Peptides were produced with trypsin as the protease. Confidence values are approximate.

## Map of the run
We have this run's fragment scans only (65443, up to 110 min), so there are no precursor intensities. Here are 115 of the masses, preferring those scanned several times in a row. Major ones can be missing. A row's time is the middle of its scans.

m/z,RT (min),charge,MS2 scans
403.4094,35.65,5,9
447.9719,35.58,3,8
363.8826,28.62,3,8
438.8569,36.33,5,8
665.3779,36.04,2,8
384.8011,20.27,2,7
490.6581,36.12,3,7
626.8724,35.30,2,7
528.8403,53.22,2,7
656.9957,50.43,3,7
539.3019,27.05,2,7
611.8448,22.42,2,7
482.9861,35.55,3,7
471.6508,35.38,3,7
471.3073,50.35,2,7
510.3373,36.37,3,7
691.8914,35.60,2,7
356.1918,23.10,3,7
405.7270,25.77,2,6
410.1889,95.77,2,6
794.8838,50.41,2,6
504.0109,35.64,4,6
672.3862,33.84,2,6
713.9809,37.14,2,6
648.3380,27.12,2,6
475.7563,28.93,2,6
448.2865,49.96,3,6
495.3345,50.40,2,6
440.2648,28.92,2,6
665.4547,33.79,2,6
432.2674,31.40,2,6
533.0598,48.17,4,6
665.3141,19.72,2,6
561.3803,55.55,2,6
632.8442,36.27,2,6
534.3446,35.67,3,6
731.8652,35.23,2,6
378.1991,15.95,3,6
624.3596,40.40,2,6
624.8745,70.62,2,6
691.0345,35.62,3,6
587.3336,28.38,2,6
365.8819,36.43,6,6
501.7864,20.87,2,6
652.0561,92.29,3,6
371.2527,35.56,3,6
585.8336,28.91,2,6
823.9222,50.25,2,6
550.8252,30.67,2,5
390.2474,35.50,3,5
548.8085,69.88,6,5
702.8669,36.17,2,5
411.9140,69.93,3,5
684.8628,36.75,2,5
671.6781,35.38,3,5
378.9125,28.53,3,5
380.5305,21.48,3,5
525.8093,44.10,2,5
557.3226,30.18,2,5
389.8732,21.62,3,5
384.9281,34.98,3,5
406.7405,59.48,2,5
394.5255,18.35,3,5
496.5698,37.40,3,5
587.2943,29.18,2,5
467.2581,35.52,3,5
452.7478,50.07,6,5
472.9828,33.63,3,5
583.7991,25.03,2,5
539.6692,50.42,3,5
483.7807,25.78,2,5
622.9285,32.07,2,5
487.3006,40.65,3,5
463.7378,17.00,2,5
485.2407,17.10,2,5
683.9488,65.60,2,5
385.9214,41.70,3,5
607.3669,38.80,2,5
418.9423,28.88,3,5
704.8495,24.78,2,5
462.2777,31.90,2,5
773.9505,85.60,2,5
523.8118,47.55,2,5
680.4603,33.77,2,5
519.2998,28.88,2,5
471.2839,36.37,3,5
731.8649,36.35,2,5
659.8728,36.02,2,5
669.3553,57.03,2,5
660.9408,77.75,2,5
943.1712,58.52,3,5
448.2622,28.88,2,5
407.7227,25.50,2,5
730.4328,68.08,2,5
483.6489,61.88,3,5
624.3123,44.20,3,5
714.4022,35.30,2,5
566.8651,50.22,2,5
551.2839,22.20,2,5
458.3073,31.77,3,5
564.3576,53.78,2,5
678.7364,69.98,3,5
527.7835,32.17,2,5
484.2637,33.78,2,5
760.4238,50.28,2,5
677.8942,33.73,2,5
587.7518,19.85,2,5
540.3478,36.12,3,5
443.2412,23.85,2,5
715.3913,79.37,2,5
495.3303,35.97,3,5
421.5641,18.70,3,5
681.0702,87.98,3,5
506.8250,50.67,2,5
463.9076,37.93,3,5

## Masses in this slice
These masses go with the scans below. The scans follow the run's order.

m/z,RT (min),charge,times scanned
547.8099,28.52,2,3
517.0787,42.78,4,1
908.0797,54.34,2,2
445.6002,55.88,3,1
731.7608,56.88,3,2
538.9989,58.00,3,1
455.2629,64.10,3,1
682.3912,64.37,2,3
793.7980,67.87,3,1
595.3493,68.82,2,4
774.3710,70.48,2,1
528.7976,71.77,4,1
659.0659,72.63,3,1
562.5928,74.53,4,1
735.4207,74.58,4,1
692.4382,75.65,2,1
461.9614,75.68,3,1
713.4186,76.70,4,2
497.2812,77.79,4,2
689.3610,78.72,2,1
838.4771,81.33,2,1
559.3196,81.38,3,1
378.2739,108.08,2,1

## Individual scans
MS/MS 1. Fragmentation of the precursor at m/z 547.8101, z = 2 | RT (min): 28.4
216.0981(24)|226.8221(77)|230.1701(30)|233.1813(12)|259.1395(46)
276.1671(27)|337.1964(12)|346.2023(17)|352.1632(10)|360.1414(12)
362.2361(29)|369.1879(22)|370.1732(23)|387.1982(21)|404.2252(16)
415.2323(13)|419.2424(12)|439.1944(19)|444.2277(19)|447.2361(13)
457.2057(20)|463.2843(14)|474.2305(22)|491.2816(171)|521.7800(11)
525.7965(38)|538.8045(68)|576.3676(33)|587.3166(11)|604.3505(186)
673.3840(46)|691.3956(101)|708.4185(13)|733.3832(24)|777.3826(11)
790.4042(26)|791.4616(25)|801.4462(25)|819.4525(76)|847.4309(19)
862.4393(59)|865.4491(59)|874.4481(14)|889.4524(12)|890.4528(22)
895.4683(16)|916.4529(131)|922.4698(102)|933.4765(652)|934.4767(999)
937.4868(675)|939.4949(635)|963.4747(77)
Candidate: [+304.2071]-GEISQTR (confidence 0.99)
Peak identities: 276.1671 -> y2 | 404.2252 -> y3 | 733.3832 -> y6 | 362.2361 -> b1 | 491.2816 -> b2 | 691.3956 -> b4 | 819.4525 -> b5 | 259.1395 -> y2-NH3 | 387.1982 -> y3-NH3 | 474.2305 -> y4-NH3 | 587.3166 -> y5-NH3 | 673.3840 -> b4-H2O | 801.4462 -> b5-H2O | 463.2843 -> a2 | 576.3676 -> a3 | 791.4616 -> a5 | 538.8045 -> parent-H2O++

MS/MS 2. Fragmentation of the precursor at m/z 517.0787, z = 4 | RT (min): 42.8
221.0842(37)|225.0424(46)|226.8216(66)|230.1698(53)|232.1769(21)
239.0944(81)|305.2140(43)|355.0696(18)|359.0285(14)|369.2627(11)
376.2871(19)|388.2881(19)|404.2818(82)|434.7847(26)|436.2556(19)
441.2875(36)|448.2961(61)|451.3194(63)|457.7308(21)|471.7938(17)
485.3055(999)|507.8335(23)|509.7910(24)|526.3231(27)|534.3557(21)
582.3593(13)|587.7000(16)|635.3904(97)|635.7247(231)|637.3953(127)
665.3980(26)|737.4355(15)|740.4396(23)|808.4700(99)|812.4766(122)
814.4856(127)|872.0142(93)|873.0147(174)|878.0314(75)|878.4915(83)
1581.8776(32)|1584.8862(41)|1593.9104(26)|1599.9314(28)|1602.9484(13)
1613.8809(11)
Candidate: [+304.2071]-K[+304.2071]AGADMK[+304.2071]K[+304.2071] (confidence 0.90)
Peak identities: 451.3194 -> y1 | 507.8335 -> y3++ | 369.2627 -> b1++ | 526.3231 -> b5++ | 305.2140 -> whole tag

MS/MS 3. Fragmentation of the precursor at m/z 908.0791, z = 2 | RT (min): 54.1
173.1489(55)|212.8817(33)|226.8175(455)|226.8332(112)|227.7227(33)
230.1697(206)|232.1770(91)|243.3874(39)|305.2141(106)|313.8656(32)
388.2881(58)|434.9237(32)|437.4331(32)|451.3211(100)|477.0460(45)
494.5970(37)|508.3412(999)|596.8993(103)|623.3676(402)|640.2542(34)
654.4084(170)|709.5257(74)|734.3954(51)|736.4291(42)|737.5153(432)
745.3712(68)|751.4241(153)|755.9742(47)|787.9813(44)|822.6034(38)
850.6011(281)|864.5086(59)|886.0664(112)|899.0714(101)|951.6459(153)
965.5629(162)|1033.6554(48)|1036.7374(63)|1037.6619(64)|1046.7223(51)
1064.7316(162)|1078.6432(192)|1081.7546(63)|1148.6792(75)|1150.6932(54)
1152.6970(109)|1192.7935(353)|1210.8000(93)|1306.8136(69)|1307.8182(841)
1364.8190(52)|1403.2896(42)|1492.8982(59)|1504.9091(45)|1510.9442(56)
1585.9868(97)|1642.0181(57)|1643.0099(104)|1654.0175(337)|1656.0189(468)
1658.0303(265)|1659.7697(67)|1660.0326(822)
Candidate: [+304.2071]-K[+304.2071]ITLQN[+0.9840]GK[+304.2071] (confidence 0.99)
Peak identities: 451.3211 -> y1 | 508.3412 -> y2 | 623.3676 -> y3 | 751.4241 -> y4 | 864.5086 -> y5 | 965.5629 -> y6 | 1078.6432 -> y7 | 737.5153 -> b1 | 850.6011 -> b2 | 951.6459 -> b3 | 1064.7316 -> b4 | 1192.7935 -> b5 | 596.8993 -> b5++ | 1307.8182 -> b6 | 654.4084 -> b6++ | 734.3954 -> y4-NH3 | 1046.7223 -> b4-H2O | 709.5257 -> a1 | 822.6034 -> a2 | 1036.7374 -> a4 | 899.0714 -> parent-H2O++ | 305.2141 -> whole tag

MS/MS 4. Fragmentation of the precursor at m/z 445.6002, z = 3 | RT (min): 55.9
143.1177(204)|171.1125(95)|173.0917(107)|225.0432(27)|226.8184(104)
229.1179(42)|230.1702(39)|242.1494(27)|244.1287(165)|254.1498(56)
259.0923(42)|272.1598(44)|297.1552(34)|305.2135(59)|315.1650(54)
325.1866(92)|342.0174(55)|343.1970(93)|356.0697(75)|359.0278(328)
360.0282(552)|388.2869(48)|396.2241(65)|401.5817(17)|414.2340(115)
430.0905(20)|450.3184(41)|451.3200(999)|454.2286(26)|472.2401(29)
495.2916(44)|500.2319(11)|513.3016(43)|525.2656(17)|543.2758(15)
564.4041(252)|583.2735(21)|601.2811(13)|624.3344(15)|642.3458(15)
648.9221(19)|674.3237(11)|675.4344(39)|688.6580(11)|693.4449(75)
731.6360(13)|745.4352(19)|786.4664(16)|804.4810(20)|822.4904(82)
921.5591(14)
Candidate: AVTAAVEELK[+304.2071] (confidence 0.99)
Peak identities: 451.3200 -> y1 | 564.4041 -> y2 | 693.4449 -> y3 | 822.4904 -> y4 | 921.5591 -> y5 | 171.1125 -> b2 | 272.1598 -> b3 | 343.1970 -> b4 | 414.2340 -> b5 | 513.3016 -> b6 | 642.3458 -> b7 | 675.4344 -> y3-H2O | 804.4810 -> y4-H2O | 254.1498 -> b3-H2O | 325.1866 -> b4-H2O | 396.2241 -> b5-H2O | 495.2916 -> b6-H2O | 624.3344 -> b7-H2O | 143.1177 -> a2 | 173.0917 -> int TA | 229.1179 -> int VE | 242.1494 -> int AAV | 244.1287 -> int TAA | 259.0923 -> int EE | 305.2135 -> whole tag

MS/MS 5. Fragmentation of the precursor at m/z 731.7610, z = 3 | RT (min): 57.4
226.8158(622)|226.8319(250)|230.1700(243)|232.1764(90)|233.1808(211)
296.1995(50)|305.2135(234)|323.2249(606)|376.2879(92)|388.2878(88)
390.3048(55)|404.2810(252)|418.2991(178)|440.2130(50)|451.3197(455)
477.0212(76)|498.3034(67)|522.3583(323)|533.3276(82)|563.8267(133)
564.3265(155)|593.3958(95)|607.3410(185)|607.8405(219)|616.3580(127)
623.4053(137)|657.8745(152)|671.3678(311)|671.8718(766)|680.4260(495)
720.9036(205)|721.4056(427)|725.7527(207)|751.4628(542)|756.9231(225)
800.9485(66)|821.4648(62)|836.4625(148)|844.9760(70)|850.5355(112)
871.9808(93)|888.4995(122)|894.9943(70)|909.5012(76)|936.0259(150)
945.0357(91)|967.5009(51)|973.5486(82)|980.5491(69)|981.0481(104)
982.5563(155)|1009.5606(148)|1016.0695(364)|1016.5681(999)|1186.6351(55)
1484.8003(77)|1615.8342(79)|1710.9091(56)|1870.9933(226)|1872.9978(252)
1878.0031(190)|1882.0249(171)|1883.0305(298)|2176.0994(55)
Candidate: no confident match

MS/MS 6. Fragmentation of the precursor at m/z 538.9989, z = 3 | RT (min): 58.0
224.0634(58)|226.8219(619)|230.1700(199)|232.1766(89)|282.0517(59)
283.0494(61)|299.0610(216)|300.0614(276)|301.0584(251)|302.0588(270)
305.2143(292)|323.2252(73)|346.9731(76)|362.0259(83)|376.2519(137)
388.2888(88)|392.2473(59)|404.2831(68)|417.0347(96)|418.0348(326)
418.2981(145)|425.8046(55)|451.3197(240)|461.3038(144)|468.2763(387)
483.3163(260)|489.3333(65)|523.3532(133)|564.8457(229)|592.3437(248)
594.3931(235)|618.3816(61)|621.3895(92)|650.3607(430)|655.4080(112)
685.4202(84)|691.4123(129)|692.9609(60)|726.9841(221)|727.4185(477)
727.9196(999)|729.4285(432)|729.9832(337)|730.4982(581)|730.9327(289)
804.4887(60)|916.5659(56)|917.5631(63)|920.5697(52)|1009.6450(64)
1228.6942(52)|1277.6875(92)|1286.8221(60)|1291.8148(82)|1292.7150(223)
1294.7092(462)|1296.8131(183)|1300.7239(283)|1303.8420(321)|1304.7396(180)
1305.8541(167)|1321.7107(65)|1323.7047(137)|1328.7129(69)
Candidate: [+304.2071]-LK[+304.2071]DYIQAR (confidence 0.80) or other (confidence 0.20)
Peak identities: 650.3607 -> y5 | 418.2981 -> b1 | 425.8046 -> b2++ | 483.3163 -> b3++ | 564.8457 -> b4++ | 621.3895 -> b5++ | 685.4202 -> b6++ | 305.2143 -> whole tag

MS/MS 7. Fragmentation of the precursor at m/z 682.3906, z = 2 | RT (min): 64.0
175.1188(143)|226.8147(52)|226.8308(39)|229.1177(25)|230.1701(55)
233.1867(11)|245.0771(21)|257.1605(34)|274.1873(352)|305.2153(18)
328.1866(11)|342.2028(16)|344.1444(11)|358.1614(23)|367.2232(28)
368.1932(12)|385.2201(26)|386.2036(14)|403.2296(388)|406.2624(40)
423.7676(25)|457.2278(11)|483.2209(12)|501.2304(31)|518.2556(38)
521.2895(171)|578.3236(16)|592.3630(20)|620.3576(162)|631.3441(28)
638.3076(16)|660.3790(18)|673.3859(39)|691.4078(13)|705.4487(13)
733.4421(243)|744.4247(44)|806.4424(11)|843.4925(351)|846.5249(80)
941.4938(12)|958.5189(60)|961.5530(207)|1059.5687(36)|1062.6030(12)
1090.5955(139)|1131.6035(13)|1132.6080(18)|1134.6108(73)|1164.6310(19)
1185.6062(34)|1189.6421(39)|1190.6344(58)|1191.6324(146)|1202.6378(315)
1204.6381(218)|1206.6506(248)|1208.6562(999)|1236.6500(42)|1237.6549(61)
Candidate: [+304.2071]-TDVLIDEVR (confidence 0.99)
Peak identities: 175.1188 -> y1 | 274.1873 -> y2 | 403.2296 -> y3 | 518.2556 -> y4 | 631.3441 -> y5 | 744.4247 -> y6 | 843.4925 -> y7 | 958.5189 -> y8 | 406.2624 -> b1 | 521.2895 -> b2 | 620.3576 -> b3 | 733.4421 -> b4 | 846.5249 -> b5 | 961.5530 -> b6 | 1090.5955 -> b7 | 257.1605 -> y2-NH3 | 385.2201 -> y3-H2O | 386.2036 -> y3-NH3 | 501.2304 -> y4-NH3 | 941.4938 -> y8-NH3 | 592.3630 -> a3 | 705.4487 -> a4 | 1062.6030 -> a7 | 673.3859 -> parent-H2O++ | 229.1177 -> int ID | 245.0771 -> int DE | 328.1866 -> int DVL | 342.2028 -> int LID | 344.1444 -> int DEV | 358.1614 -> int IDE | 457.2278 -> int IDEV | 305.2153 -> whole tag

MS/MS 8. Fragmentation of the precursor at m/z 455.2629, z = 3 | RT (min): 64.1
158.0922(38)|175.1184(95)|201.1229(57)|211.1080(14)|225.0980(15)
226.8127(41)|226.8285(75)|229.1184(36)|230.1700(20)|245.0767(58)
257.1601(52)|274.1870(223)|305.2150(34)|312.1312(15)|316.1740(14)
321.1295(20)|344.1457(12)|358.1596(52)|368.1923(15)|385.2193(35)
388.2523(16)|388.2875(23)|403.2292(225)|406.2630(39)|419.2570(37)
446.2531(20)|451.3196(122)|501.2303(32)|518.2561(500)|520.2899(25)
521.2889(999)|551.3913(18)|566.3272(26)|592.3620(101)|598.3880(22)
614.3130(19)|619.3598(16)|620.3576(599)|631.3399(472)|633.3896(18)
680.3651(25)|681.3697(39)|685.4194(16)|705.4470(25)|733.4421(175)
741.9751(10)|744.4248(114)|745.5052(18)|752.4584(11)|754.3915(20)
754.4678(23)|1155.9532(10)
The same neutral mass as scan 7, in a different charge state and at about the same time. The peaks in common include scan 7's b3, b4, y1, y2, y3, y4, y5 and y6.
Candidate: [+304.2071]-TDVLIDEVR (confidence 0.99)
Peak identities: 175.1184 -> y1 | 274.1870 -> y2 | 403.2292 -> y3 | 518.2561 -> y4 | 631.3399 -> y5 | 316.1740 -> y5++ | 744.4248 -> y6 | 406.2630 -> b1 | 521.2889 -> b2 | 620.3576 -> b3 | 733.4421 -> b4 | 158.0922 -> y1-NH3 | 257.1601 -> y2-NH3 | 385.2193 -> y3-H2O | 501.2303 -> y4-NH3 | 614.3130 -> y5-NH3 | 592.3620 -> a3 | 705.4470 -> a4 | 201.1229 -> int ID-CO | 229.1184 -> int ID | 245.0767 -> int DE | 344.1457 -> int DEV | 358.1596 -> int IDE | 305.2150 -> whole tag

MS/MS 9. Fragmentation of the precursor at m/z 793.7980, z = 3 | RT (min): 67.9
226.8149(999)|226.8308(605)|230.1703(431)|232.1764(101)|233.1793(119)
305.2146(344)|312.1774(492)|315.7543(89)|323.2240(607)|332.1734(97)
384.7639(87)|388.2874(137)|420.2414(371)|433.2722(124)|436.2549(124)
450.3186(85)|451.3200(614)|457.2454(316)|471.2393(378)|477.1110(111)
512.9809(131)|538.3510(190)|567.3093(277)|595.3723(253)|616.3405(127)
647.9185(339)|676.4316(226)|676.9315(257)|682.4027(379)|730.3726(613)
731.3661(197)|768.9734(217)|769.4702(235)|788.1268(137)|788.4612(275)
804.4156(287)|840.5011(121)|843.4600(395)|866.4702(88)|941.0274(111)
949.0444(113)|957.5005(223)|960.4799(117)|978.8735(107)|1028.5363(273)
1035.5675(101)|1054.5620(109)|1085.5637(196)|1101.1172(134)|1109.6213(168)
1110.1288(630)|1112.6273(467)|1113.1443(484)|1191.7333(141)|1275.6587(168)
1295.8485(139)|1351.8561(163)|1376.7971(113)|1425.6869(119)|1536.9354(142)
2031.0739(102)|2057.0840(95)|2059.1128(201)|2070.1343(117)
Candidate: [+304.2071]-DFYINAGPGSGLK[+304.2071]K[+304.2071] (confidence 0.99)
Peak identities: 451.3200 -> y1 | 647.9185 -> y7++ | 1351.8561 -> y8 | 676.4316 -> y8++ | 1536.9354 -> y10 | 768.9734 -> y10++ | 420.2414 -> b1 | 567.3093 -> b2 | 730.3726 -> b3 | 843.4600 -> b4 | 957.5005 -> b5 | 1028.5363 -> b6 | 1085.5637 -> b7 | 788.1268 -> parent-NH3+++ | 305.2146 -> whole tag | 676.9315 -> y8++ 13C | 769.4702 -> y10++ 13C | 788.4612 -> parent-NH3+++ 13C

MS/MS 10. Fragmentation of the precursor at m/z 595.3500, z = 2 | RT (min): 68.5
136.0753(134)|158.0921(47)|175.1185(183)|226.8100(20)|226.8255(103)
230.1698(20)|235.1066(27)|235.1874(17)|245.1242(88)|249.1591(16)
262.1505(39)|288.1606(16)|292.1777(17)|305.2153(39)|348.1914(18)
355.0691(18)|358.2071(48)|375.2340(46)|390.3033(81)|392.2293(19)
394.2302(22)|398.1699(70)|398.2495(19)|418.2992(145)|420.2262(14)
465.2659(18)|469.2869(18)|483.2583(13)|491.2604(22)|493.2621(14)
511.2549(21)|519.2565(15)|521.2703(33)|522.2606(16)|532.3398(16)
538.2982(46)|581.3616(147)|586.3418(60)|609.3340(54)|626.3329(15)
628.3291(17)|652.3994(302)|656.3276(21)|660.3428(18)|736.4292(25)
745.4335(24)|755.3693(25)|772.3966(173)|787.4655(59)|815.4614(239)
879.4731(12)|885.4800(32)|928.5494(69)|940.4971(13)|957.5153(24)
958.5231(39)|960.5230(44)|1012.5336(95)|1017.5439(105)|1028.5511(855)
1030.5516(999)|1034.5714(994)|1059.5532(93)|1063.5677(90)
Candidate: [+304.2071]-IYAYLSR (confidence 0.99)
Peak identities: 175.1185 -> y1 | 262.1505 -> y2 | 375.2340 -> y3 | 538.2982 -> y4 | 609.3340 -> y5 | 772.3966 -> y6 | 418.2992 -> b1 | 581.3616 -> b2 | 652.3994 -> b3 | 815.4614 -> b4 | 928.5494 -> b5 | 158.0921 -> y1-NH3 | 245.1242 -> y2-NH3 | 358.2071 -> y3-NH3 | 521.2703 -> y4-NH3 | 755.3693 -> y6-NH3 | 390.3033 -> a1 | 787.4655 -> a4 | 586.3418 -> parent-H2O++ | 348.1914 -> int AYL | 398.1699 -> int YAY | 511.2549 -> int YAYL | 136.0753 -> immonium Y | 305.2153 -> whole tag

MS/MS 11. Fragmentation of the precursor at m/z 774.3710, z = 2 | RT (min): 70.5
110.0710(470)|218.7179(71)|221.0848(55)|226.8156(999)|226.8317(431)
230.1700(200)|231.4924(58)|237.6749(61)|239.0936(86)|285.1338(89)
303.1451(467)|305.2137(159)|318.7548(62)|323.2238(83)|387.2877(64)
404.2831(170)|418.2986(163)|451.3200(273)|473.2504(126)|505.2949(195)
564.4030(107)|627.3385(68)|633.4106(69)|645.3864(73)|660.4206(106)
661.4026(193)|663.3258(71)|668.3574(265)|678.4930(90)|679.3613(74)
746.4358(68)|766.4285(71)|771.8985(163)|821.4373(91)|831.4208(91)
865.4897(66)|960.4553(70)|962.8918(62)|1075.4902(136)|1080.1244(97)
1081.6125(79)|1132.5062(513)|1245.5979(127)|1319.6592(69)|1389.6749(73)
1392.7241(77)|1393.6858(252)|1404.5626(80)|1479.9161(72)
Candidate: [+304.2071]-EAYYEN[+0.9840]GIHF (confidence 0.99)
Peak identities: 303.1451 -> y2 | 473.2504 -> y4 | 505.2949 -> b2 | 668.3574 -> b3 | 831.4208 -> b4 | 960.4553 -> b5 | 1075.4902 -> b6 | 1132.5062 -> b7 | 1245.5979 -> b8 | 285.1338 -> y2-H2O | 110.0710 -> immonium H | 305.2137 -> whole tag

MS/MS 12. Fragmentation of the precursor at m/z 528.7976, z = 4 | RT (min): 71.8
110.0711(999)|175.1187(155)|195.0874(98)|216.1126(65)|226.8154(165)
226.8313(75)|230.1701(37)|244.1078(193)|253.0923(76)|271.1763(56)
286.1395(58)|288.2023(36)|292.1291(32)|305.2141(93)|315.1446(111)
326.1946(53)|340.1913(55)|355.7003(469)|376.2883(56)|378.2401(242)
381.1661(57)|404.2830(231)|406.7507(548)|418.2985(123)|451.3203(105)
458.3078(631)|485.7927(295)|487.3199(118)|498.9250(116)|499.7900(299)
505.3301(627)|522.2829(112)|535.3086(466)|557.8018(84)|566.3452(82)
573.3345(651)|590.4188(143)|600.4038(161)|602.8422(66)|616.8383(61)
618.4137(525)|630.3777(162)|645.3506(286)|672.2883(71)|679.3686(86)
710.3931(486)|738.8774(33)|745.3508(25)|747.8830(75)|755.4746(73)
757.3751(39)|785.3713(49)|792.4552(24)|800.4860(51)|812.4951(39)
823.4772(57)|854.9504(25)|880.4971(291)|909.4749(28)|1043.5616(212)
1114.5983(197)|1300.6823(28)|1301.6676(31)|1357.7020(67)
Candidate: [+304.2071]-VTIHGWAYGIHDGLLR (confidence 0.99)
Peak identities: 175.1187 -> y1 | 288.2023 -> y2 | 458.3078 -> y4 | 573.3345 -> y5 | 710.3931 -> y6 | 355.7003 -> y6++ | 823.4772 -> y7 | 880.4971 -> y8 | 1043.5616 -> y9 | 522.2829 -> y9++ | 1114.5983 -> y10 | 557.8018 -> y10++ | 1300.6823 -> y11 | 1357.7020 -> y12 | 747.8830 -> y13++ | 498.9250 -> y13+++ | 854.9504 -> y15++ | 404.2830 -> b1 | 505.3301 -> b2 | 618.4137 -> b3 | 755.4746 -> b4 | 378.2401 -> b4++ | 812.4951 -> b5 | 406.7507 -> b5++ | 499.7900 -> b6++ | 535.3086 -> b7++ | 616.8383 -> b8++ | 645.3506 -> b9++ | 271.1763 -> y2-NH3 | 738.8774 -> y13-H2O++ | 487.3199 -> b2-H2O | 600.4038 -> b3-H2O | 376.2883 -> a1 | 590.4188 -> a3 | 195.0874 -> int HG | 216.1126 -> int GW-CO | 244.1078 -> int GW | 253.0923 -> int HD | 286.1395 -> int DGL | 292.1291 -> int AYG | 315.1446 -> int GWA | 381.1661 -> int HGW | 110.0711 -> immonium H | 305.2141 -> whole tag

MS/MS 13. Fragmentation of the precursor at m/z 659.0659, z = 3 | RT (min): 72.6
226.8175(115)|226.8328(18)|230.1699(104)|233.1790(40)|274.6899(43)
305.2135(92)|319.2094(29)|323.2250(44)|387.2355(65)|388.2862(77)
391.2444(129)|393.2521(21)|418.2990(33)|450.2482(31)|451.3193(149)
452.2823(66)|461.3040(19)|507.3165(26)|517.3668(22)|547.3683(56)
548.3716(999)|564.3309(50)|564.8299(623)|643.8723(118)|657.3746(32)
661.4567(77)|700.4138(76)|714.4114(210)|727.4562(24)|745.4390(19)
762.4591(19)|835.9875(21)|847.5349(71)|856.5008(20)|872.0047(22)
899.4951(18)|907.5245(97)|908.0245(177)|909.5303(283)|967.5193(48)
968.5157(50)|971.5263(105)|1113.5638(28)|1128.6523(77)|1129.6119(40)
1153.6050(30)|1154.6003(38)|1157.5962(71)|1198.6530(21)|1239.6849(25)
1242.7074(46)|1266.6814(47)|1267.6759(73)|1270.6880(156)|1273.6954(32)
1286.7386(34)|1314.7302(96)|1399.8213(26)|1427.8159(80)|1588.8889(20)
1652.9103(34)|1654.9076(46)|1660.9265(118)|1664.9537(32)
Candidate: [+304.2071]-FK[+304.2071]EDWIPK[+304.2071] (confidence 0.99)
Peak identities: 451.3193 -> y1 | 548.3716 -> y2 | 274.6899 -> y2++ | 661.4567 -> y3 | 847.5349 -> y4 | 762.4591 -> y7++ | 452.2823 -> b1 | 507.3165 -> b3++ | 1128.6523 -> b4 | 564.8299 -> b4++ | 1314.7302 -> b5 | 1427.8159 -> b6 | 714.4114 -> b6++ | 1286.7386 -> a5 | 1399.8213 -> a6 | 305.2135 -> whole tag

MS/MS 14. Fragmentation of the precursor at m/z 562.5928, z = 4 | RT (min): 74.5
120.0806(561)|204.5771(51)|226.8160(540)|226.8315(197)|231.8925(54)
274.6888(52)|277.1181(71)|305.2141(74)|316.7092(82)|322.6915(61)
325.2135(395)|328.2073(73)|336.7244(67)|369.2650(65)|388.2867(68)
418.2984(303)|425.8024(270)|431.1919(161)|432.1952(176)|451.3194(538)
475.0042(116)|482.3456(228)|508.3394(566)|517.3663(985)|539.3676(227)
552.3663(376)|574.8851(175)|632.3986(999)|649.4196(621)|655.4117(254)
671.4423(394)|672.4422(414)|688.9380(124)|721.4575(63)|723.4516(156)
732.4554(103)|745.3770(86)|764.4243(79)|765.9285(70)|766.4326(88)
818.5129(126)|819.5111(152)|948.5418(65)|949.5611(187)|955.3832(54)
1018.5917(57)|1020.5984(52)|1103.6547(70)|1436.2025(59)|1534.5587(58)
Candidate: [+304.2071]-K[+304.2071]LLNADISEFGK[+304.2071] (confidence 0.99)
Peak identities: 451.3194 -> y1 | 508.3394 -> y2 | 655.4117 -> y3 | 328.2073 -> y3++ | 369.2650 -> b1++ | 425.8024 -> b2++ | 482.3456 -> b3++ | 539.3676 -> b4++ | 574.8851 -> b5++ | 632.3986 -> b6++ | 688.9380 -> b7++ | 732.4554 -> b8++ | 766.4326 -> y4-H2O | 723.4516 -> b8-H2O++ | 277.1181 -> int EF | 120.0806 -> immonium F | 305.2141 -> whole tag

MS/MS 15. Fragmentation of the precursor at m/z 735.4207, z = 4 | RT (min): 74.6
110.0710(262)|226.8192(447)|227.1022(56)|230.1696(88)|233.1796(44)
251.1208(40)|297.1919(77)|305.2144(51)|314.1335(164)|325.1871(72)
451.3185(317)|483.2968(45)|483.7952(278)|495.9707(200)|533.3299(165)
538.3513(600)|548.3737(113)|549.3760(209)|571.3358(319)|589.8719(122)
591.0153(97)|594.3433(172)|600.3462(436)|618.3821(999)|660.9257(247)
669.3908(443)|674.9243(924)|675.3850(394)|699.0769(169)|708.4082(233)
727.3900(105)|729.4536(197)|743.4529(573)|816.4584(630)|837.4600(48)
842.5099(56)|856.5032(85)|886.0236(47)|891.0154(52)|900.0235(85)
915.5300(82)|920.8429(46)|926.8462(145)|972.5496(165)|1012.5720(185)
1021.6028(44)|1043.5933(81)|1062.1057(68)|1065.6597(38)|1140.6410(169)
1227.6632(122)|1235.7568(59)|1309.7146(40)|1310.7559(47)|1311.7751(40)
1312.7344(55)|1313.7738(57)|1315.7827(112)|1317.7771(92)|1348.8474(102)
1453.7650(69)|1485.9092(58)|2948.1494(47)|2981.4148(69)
Candidate: [+304.2071]-GK[+304.2071]GDVLGIHPESPAGVFMSK[+304.2071] (confidence 0.99)
Peak identities: 451.3185 -> y1 | 538.3513 -> y2 | 669.3908 -> y3 | 816.4584 -> y4 | 915.5300 -> y5 | 972.5496 -> y6 | 1043.5933 -> y7 | 1140.6410 -> y8 | 1227.6632 -> y9 | 1453.7650 -> y11 | 727.3900 -> y11++ | 483.7952 -> b4++ | 1065.6597 -> b5 | 533.3299 -> b5++ | 589.8719 -> b6++ | 1235.7568 -> b7 | 618.3821 -> b7++ | 1348.8474 -> b8 | 674.9243 -> b8++ | 1485.9092 -> b9 | 743.4529 -> b9++ | 495.9707 -> b9+++ | 856.5032 -> b11++ | 571.3358 -> b11+++ | 900.0235 -> b12++ | 600.3462 -> b12+++ | 1012.5720 -> b15++ | 675.3850 -> b15+++ | 1062.1057 -> b16++ | 708.4082 -> b16+++ | 891.0154 -> b12-H2O++ | 227.1022 -> int PE | 314.1335 -> int PES | 325.1871 -> int PAGV | 110.0710 -> immonium H | 305.2144 -> whole tag

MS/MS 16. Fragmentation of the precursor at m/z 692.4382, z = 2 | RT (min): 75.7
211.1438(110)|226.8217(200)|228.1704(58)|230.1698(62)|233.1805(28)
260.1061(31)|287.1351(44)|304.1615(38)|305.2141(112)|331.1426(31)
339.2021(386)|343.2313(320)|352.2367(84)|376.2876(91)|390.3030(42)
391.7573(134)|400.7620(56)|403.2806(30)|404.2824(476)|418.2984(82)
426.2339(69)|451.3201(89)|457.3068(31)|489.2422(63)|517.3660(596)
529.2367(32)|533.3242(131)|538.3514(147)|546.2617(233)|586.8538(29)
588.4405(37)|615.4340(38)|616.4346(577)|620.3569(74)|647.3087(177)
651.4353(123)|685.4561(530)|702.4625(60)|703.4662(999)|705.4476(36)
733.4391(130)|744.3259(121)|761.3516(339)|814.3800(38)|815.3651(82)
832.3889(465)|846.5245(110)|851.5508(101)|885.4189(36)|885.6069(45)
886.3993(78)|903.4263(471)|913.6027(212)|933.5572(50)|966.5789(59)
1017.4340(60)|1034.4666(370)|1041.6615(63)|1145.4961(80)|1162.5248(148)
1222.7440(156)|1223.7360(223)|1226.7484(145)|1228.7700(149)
Candidate: [+304.2071]-LDSILSK[+304.2071] (confidence 0.80) or [+304.2071]-LDSLLSK[+304.2071] (confidence 0.10)
These differ only by I and L, which have the same mass.
Peak identities (best match): 451.3201 -> y1 | 538.3514 -> y2 | 651.4353 -> y3 | 851.5508 -> y5 | 966.5789 -> y6 | 418.2984 -> b1 | 533.3242 -> b2 | 620.3569 -> b3 | 733.4391 -> b4 | 846.5245 -> b5 | 933.5572 -> b6 | 390.3030 -> a1 | 705.4476 -> a4 | 305.2141 -> whole tag
Probably co-isolated: [+304.2071]-VIVSPLQMAANTGGQER, 3+, precursor 692.38. Ions: 304.1615 -> y2 | 489.2422 -> y4 | 517.3660 -> b2 | 546.2617 -> y5 | 616.4346 -> b3 | 647.3087 -> y6 | 703.4662 -> b4 | 761.3516 -> y7 | 832.3889 -> y8 | 903.4263 -> y9 | 913.6027 -> b6 | 1034.4666 -> y10 | 1041.6615 -> b7 | 1162.5248 -> y11

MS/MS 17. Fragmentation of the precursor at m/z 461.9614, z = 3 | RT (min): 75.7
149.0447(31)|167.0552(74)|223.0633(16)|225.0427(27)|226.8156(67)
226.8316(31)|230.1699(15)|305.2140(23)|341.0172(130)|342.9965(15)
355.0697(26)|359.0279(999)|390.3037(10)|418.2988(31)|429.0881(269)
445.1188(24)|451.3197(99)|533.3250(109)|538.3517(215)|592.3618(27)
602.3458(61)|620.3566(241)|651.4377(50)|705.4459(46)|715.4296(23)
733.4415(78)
Candidate: [+304.2071]-LDSILSK[+304.2071] (confidence 0.85) or [+304.2071]-LDSLLSK[+304.2071] (confidence 0.10)
These differ only by I and L, which have the same mass.
Peak identities (best match): 451.3197 -> y1 | 538.3517 -> y2 | 651.4377 -> y3 | 418.2988 -> b1 | 533.3250 -> b2 | 620.3566 -> b3 | 733.4415 -> b4 | 602.3458 -> b3-H2O | 715.4296 -> b4-H2O | 390.3037 -> a1 | 592.3618 -> a3 | 705.4459 -> a4 | 305.2140 -> whole tag

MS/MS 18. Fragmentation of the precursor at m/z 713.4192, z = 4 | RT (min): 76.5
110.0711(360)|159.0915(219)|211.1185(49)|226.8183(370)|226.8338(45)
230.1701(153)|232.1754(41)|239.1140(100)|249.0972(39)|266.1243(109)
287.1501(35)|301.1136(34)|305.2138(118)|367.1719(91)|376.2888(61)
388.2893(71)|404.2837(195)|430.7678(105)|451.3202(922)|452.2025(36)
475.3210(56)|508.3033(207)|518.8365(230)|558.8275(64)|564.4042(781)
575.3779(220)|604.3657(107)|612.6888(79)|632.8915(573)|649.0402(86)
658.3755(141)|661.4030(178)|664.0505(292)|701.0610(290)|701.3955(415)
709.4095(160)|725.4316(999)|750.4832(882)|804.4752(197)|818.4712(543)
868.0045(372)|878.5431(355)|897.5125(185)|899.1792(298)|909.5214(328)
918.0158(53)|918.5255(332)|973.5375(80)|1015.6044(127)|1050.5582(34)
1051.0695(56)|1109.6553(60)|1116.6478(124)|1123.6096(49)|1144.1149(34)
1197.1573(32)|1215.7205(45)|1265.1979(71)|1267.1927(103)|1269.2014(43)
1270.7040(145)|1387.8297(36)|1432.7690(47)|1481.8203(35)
Candidate: [+304.2071]-VAEK[+304.2071]IDGQWVTHQWLK[+304.2071] (confidence 0.99)
Peak identities: 451.3202 -> y1 | 564.4042 -> y2 | 750.4832 -> y3 | 878.5431 -> y4 | 1015.6044 -> y5 | 508.3033 -> y5++ | 1116.6478 -> y6 | 558.8275 -> y6++ | 1215.7205 -> y7 | 701.3955 -> y8++ | 404.2837 -> b1 | 475.3210 -> b2 | 604.3657 -> b3 | 518.8365 -> b4++ | 575.3779 -> b5++ | 632.8915 -> b6++ | 661.4030 -> b7++ | 725.4316 -> b8++ | 818.4712 -> b9++ | 868.0045 -> b10++ | 918.5255 -> b11++ | 658.3755 -> b12+++ | 701.0610 -> b13+++ | 909.5214 -> b11-H2O++ | 376.2888 -> a1 | 211.1185 -> int TH-CO | 239.1140 -> int TH | 266.1243 -> int HQ | 301.1136 -> int DGQ | 367.1719 -> int THQ | 452.2025 -> int HQW | 110.0711 -> immonium H | 159.0915 -> immonium W | 305.2138 -> whole tag

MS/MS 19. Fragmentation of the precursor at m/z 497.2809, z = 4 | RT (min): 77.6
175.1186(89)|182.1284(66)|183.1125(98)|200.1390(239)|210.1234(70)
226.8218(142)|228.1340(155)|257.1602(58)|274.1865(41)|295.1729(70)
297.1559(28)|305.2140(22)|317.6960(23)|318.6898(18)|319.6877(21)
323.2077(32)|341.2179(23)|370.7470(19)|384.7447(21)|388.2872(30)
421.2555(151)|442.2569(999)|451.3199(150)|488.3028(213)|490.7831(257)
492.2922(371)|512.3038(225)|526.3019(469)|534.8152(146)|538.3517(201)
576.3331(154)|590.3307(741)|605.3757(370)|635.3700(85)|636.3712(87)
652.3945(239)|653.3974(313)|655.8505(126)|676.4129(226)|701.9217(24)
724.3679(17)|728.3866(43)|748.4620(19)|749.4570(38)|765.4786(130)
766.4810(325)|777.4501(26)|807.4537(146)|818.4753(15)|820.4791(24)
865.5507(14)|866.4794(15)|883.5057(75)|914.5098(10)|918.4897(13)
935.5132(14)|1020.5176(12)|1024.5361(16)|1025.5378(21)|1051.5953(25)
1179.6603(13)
Candidate: [+304.2071]-RHGLDPAQMALAFVR (confidence 0.99)
Peak identities: 175.1186 -> y1 | 274.1865 -> y2 | 421.2555 -> y3 | 492.2922 -> y4 | 605.3757 -> y5 | 676.4129 -> y6 | 807.4537 -> y7 | 935.5132 -> y8 | 384.7447 -> b4++ | 883.5057 -> b5 | 442.2569 -> b5++ | 295.1729 -> b5+++ | 490.7831 -> b6++ | 1051.5953 -> b7 | 526.3019 -> b7++ | 1179.6603 -> b8 | 590.3307 -> b8++ | 655.8505 -> b9++ | 257.1602 -> y2-NH3 | 918.4897 -> y8-NH3 | 319.6877 -> b3-NH3++ | 866.4794 -> b5-NH3 | 297.1559 -> int PAQ | 305.2140 -> whole tag

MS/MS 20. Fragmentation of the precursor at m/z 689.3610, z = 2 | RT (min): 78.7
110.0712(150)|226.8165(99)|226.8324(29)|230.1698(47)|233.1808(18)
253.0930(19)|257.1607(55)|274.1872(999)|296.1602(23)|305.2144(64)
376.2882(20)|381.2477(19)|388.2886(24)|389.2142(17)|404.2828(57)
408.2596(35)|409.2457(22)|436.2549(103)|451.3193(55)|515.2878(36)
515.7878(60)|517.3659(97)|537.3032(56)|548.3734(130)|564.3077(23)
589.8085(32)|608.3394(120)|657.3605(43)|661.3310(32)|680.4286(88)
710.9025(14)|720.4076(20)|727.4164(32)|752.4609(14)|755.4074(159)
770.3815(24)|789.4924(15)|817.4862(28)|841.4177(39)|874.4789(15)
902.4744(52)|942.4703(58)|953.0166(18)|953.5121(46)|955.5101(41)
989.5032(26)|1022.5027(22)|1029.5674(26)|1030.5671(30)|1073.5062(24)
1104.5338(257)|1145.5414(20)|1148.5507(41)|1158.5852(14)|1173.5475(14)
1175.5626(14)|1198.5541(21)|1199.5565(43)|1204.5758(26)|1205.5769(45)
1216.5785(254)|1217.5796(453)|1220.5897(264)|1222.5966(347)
Candidate: [+304.2071]-MTAFFSDVR (confidence 0.99)
Peak identities: 274.1872 -> y2 | 389.2142 -> y3 | 770.3815 -> y6 | 841.4177 -> y7 | 942.4703 -> y8 | 436.2549 -> b1 | 537.3032 -> b2 | 608.3394 -> b3 | 755.4074 -> b4 | 902.4744 -> b5 | 989.5032 -> b6 | 1104.5338 -> b7 | 257.1607 -> y2-NH3 | 408.2596 -> a1 | 727.4164 -> a4 | 874.4789 -> a5 | 305.2144 -> whole tag
Probably co-isolated: [+304.2071]-VLYHPDPPTIHDFYGFPK[+304.2071], 4+, precursor 688.63. Ions: 451.3193 -> y1 | 517.3659 -> b2 | 548.3734 -> y2 | 680.4286 -> b3 | 752.4609 -> y4 | 817.4862 -> b4 | 1029.5674 -> b6

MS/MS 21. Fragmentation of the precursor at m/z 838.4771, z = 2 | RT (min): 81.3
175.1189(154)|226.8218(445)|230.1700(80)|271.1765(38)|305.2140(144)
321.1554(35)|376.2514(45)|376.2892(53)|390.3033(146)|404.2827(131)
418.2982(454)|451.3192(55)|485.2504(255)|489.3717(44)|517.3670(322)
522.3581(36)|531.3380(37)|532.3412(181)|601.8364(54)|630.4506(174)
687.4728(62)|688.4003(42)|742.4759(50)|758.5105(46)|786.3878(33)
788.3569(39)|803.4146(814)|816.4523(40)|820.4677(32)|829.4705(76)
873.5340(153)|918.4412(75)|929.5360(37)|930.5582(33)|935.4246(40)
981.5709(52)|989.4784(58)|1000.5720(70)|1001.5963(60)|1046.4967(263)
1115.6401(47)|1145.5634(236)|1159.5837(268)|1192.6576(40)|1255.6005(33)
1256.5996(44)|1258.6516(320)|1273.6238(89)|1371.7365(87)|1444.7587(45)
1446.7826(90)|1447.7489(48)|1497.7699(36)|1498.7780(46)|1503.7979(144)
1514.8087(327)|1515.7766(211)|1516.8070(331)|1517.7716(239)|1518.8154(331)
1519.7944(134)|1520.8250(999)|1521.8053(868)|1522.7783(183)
Candidate: [+304.2071]-LVIGADGANSWLR (confidence 0.99)
Peak identities: 175.1189 -> y1 | 803.4146 -> y7 | 918.4412 -> y8 | 989.4784 -> y9 | 1046.4967 -> y10 | 1159.5837 -> y11 | 1258.6516 -> y12 | 418.2982 -> b1 | 517.3670 -> b2 | 630.4506 -> b3 | 687.4728 -> b4 | 758.5105 -> b5 | 873.5340 -> b6 | 930.5582 -> b7 | 1001.5963 -> b8 | 1115.6401 -> b9 | 271.1765 -> y2-NH3 | 786.3878 -> y7-NH3 | 390.3033 -> a1 | 489.3717 -> a2 | 829.4705 -> parent-H2O++ | 305.2140 -> whole tag
Probably co-isolated: [+304.2071]-VQPLFSTDFYR, 2+, precursor 838.95. Ions: 485.2504 -> y3 | 532.3412 -> b2 | 742.4759 -> b4 | 788.3569 -> y6 | 935.4246 -> y7 | 1145.5634 -> y9 | 1192.6576 -> b8 | 1273.6238 -> y10

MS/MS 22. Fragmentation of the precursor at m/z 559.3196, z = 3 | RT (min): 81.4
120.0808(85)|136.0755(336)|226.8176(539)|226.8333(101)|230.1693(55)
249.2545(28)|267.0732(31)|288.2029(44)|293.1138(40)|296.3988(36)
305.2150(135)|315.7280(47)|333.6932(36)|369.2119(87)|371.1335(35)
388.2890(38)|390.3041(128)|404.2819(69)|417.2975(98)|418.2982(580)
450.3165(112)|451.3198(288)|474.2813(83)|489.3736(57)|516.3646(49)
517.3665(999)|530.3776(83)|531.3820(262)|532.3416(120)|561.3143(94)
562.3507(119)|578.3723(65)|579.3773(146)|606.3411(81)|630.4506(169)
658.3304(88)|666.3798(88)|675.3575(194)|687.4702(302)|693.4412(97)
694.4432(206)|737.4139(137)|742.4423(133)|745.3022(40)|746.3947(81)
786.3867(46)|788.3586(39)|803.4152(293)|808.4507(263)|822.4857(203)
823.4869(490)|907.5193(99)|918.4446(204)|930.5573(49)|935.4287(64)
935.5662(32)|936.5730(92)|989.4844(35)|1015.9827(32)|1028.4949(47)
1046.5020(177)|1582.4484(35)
Same neutral mass as scan 21, in a different charge state and at about the same time. The peaks in common include scan 21's b2, b3, b4, b7, y7, y8, y9 and y10.
Candidate: [+304.2071]-LVIGADGANSWLR (confidence 0.99)
Peak identities: 288.2029 -> y2 | 474.2813 -> y3 | 561.3143 -> y4 | 675.3575 -> y5 | 746.3947 -> y6 | 803.4152 -> y7 | 918.4446 -> y8 | 989.4844 -> y9 | 1046.5020 -> y10 | 418.2982 -> b1 | 517.3665 -> b2 | 630.4506 -> b3 | 687.4702 -> b4 | 930.5573 -> b7 | 658.3304 -> y5-NH3 | 786.3867 -> y7-NH3 | 1028.4949 -> y10-H2O | 390.3041 -> a1 | 489.3736 -> a2 | 305.2150 -> whole tag
Probably co-isolated: [+304.2071]-LIYEIYQK[+304.2071], 3+, precursor 560.01. Ions: 451.3198 -> y1 | 531.3820 -> b2 | 579.3773 -> y2 | 694.4432 -> b3 | 742.4423 -> y3 | 823.4869 -> b4 | 936.5730 -> b5

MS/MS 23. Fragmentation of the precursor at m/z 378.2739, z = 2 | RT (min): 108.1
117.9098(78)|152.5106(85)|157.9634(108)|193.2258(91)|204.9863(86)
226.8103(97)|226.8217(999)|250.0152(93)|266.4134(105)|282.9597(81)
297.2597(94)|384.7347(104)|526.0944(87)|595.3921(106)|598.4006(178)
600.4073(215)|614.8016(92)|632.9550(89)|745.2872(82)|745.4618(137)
Candidate: unassigned

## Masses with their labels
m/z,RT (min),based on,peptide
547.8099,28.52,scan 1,[+304.2071]-GEISQTR
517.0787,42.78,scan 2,[+304.2071]-K[+304.2071]AGADMK[+304.2071]K[+304.2071]
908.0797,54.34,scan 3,[+304.2071]-K[+304.2071]ITLQN[+0.9840]GK[+304.2071]
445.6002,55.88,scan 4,AVTAAVEELK[+304.2071]
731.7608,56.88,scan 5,not assigned
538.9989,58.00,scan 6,[+304.2071]-LK[+304.2071]DYIQAR (uncertain)
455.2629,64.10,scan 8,[+304.2071]-TDVLIDEVR
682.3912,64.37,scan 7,[+304.2071]-TDVLIDEVR
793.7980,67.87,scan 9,[+304.2071]-DFYINAGPGSGLK[+304.2071]K[+304.2071]
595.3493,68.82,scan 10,[+304.2071]-IYAYLSR
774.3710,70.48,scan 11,[+304.2071]-EAYYEN[+0.9840]GIHF
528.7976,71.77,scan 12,[+304.2071]-VTIHGWAYGIHDGLLR
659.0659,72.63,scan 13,[+304.2071]-FK[+304.2071]EDWIPK[+304.2071]
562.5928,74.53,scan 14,[+304.2071]-K[+304.2071]LLNADISEFGK[+304.2071]
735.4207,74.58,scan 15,[+304.2071]-GK[+304.2071]GDVLGIHPESPAGVFMSK[+304.2071]
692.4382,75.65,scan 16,[+304.2071]-LDSILSK[+304.2071] (I or L uncertain)
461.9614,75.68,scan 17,[+304.2071]-LDSILSK[+304.2071]
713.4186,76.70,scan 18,[+304.2071]-VAEK[+304.2071]IDGQWVTHQWLK[+304.2071]
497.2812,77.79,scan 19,[+304.2071]-RHGLDPAQMALAFVR
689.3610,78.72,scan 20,[+304.2071]-MTAFFSDVR
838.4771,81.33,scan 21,[+304.2071]-LVIGADGANSWLR
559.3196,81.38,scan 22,[+304.2071]-LVIGADGANSWLR
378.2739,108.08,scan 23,not assigned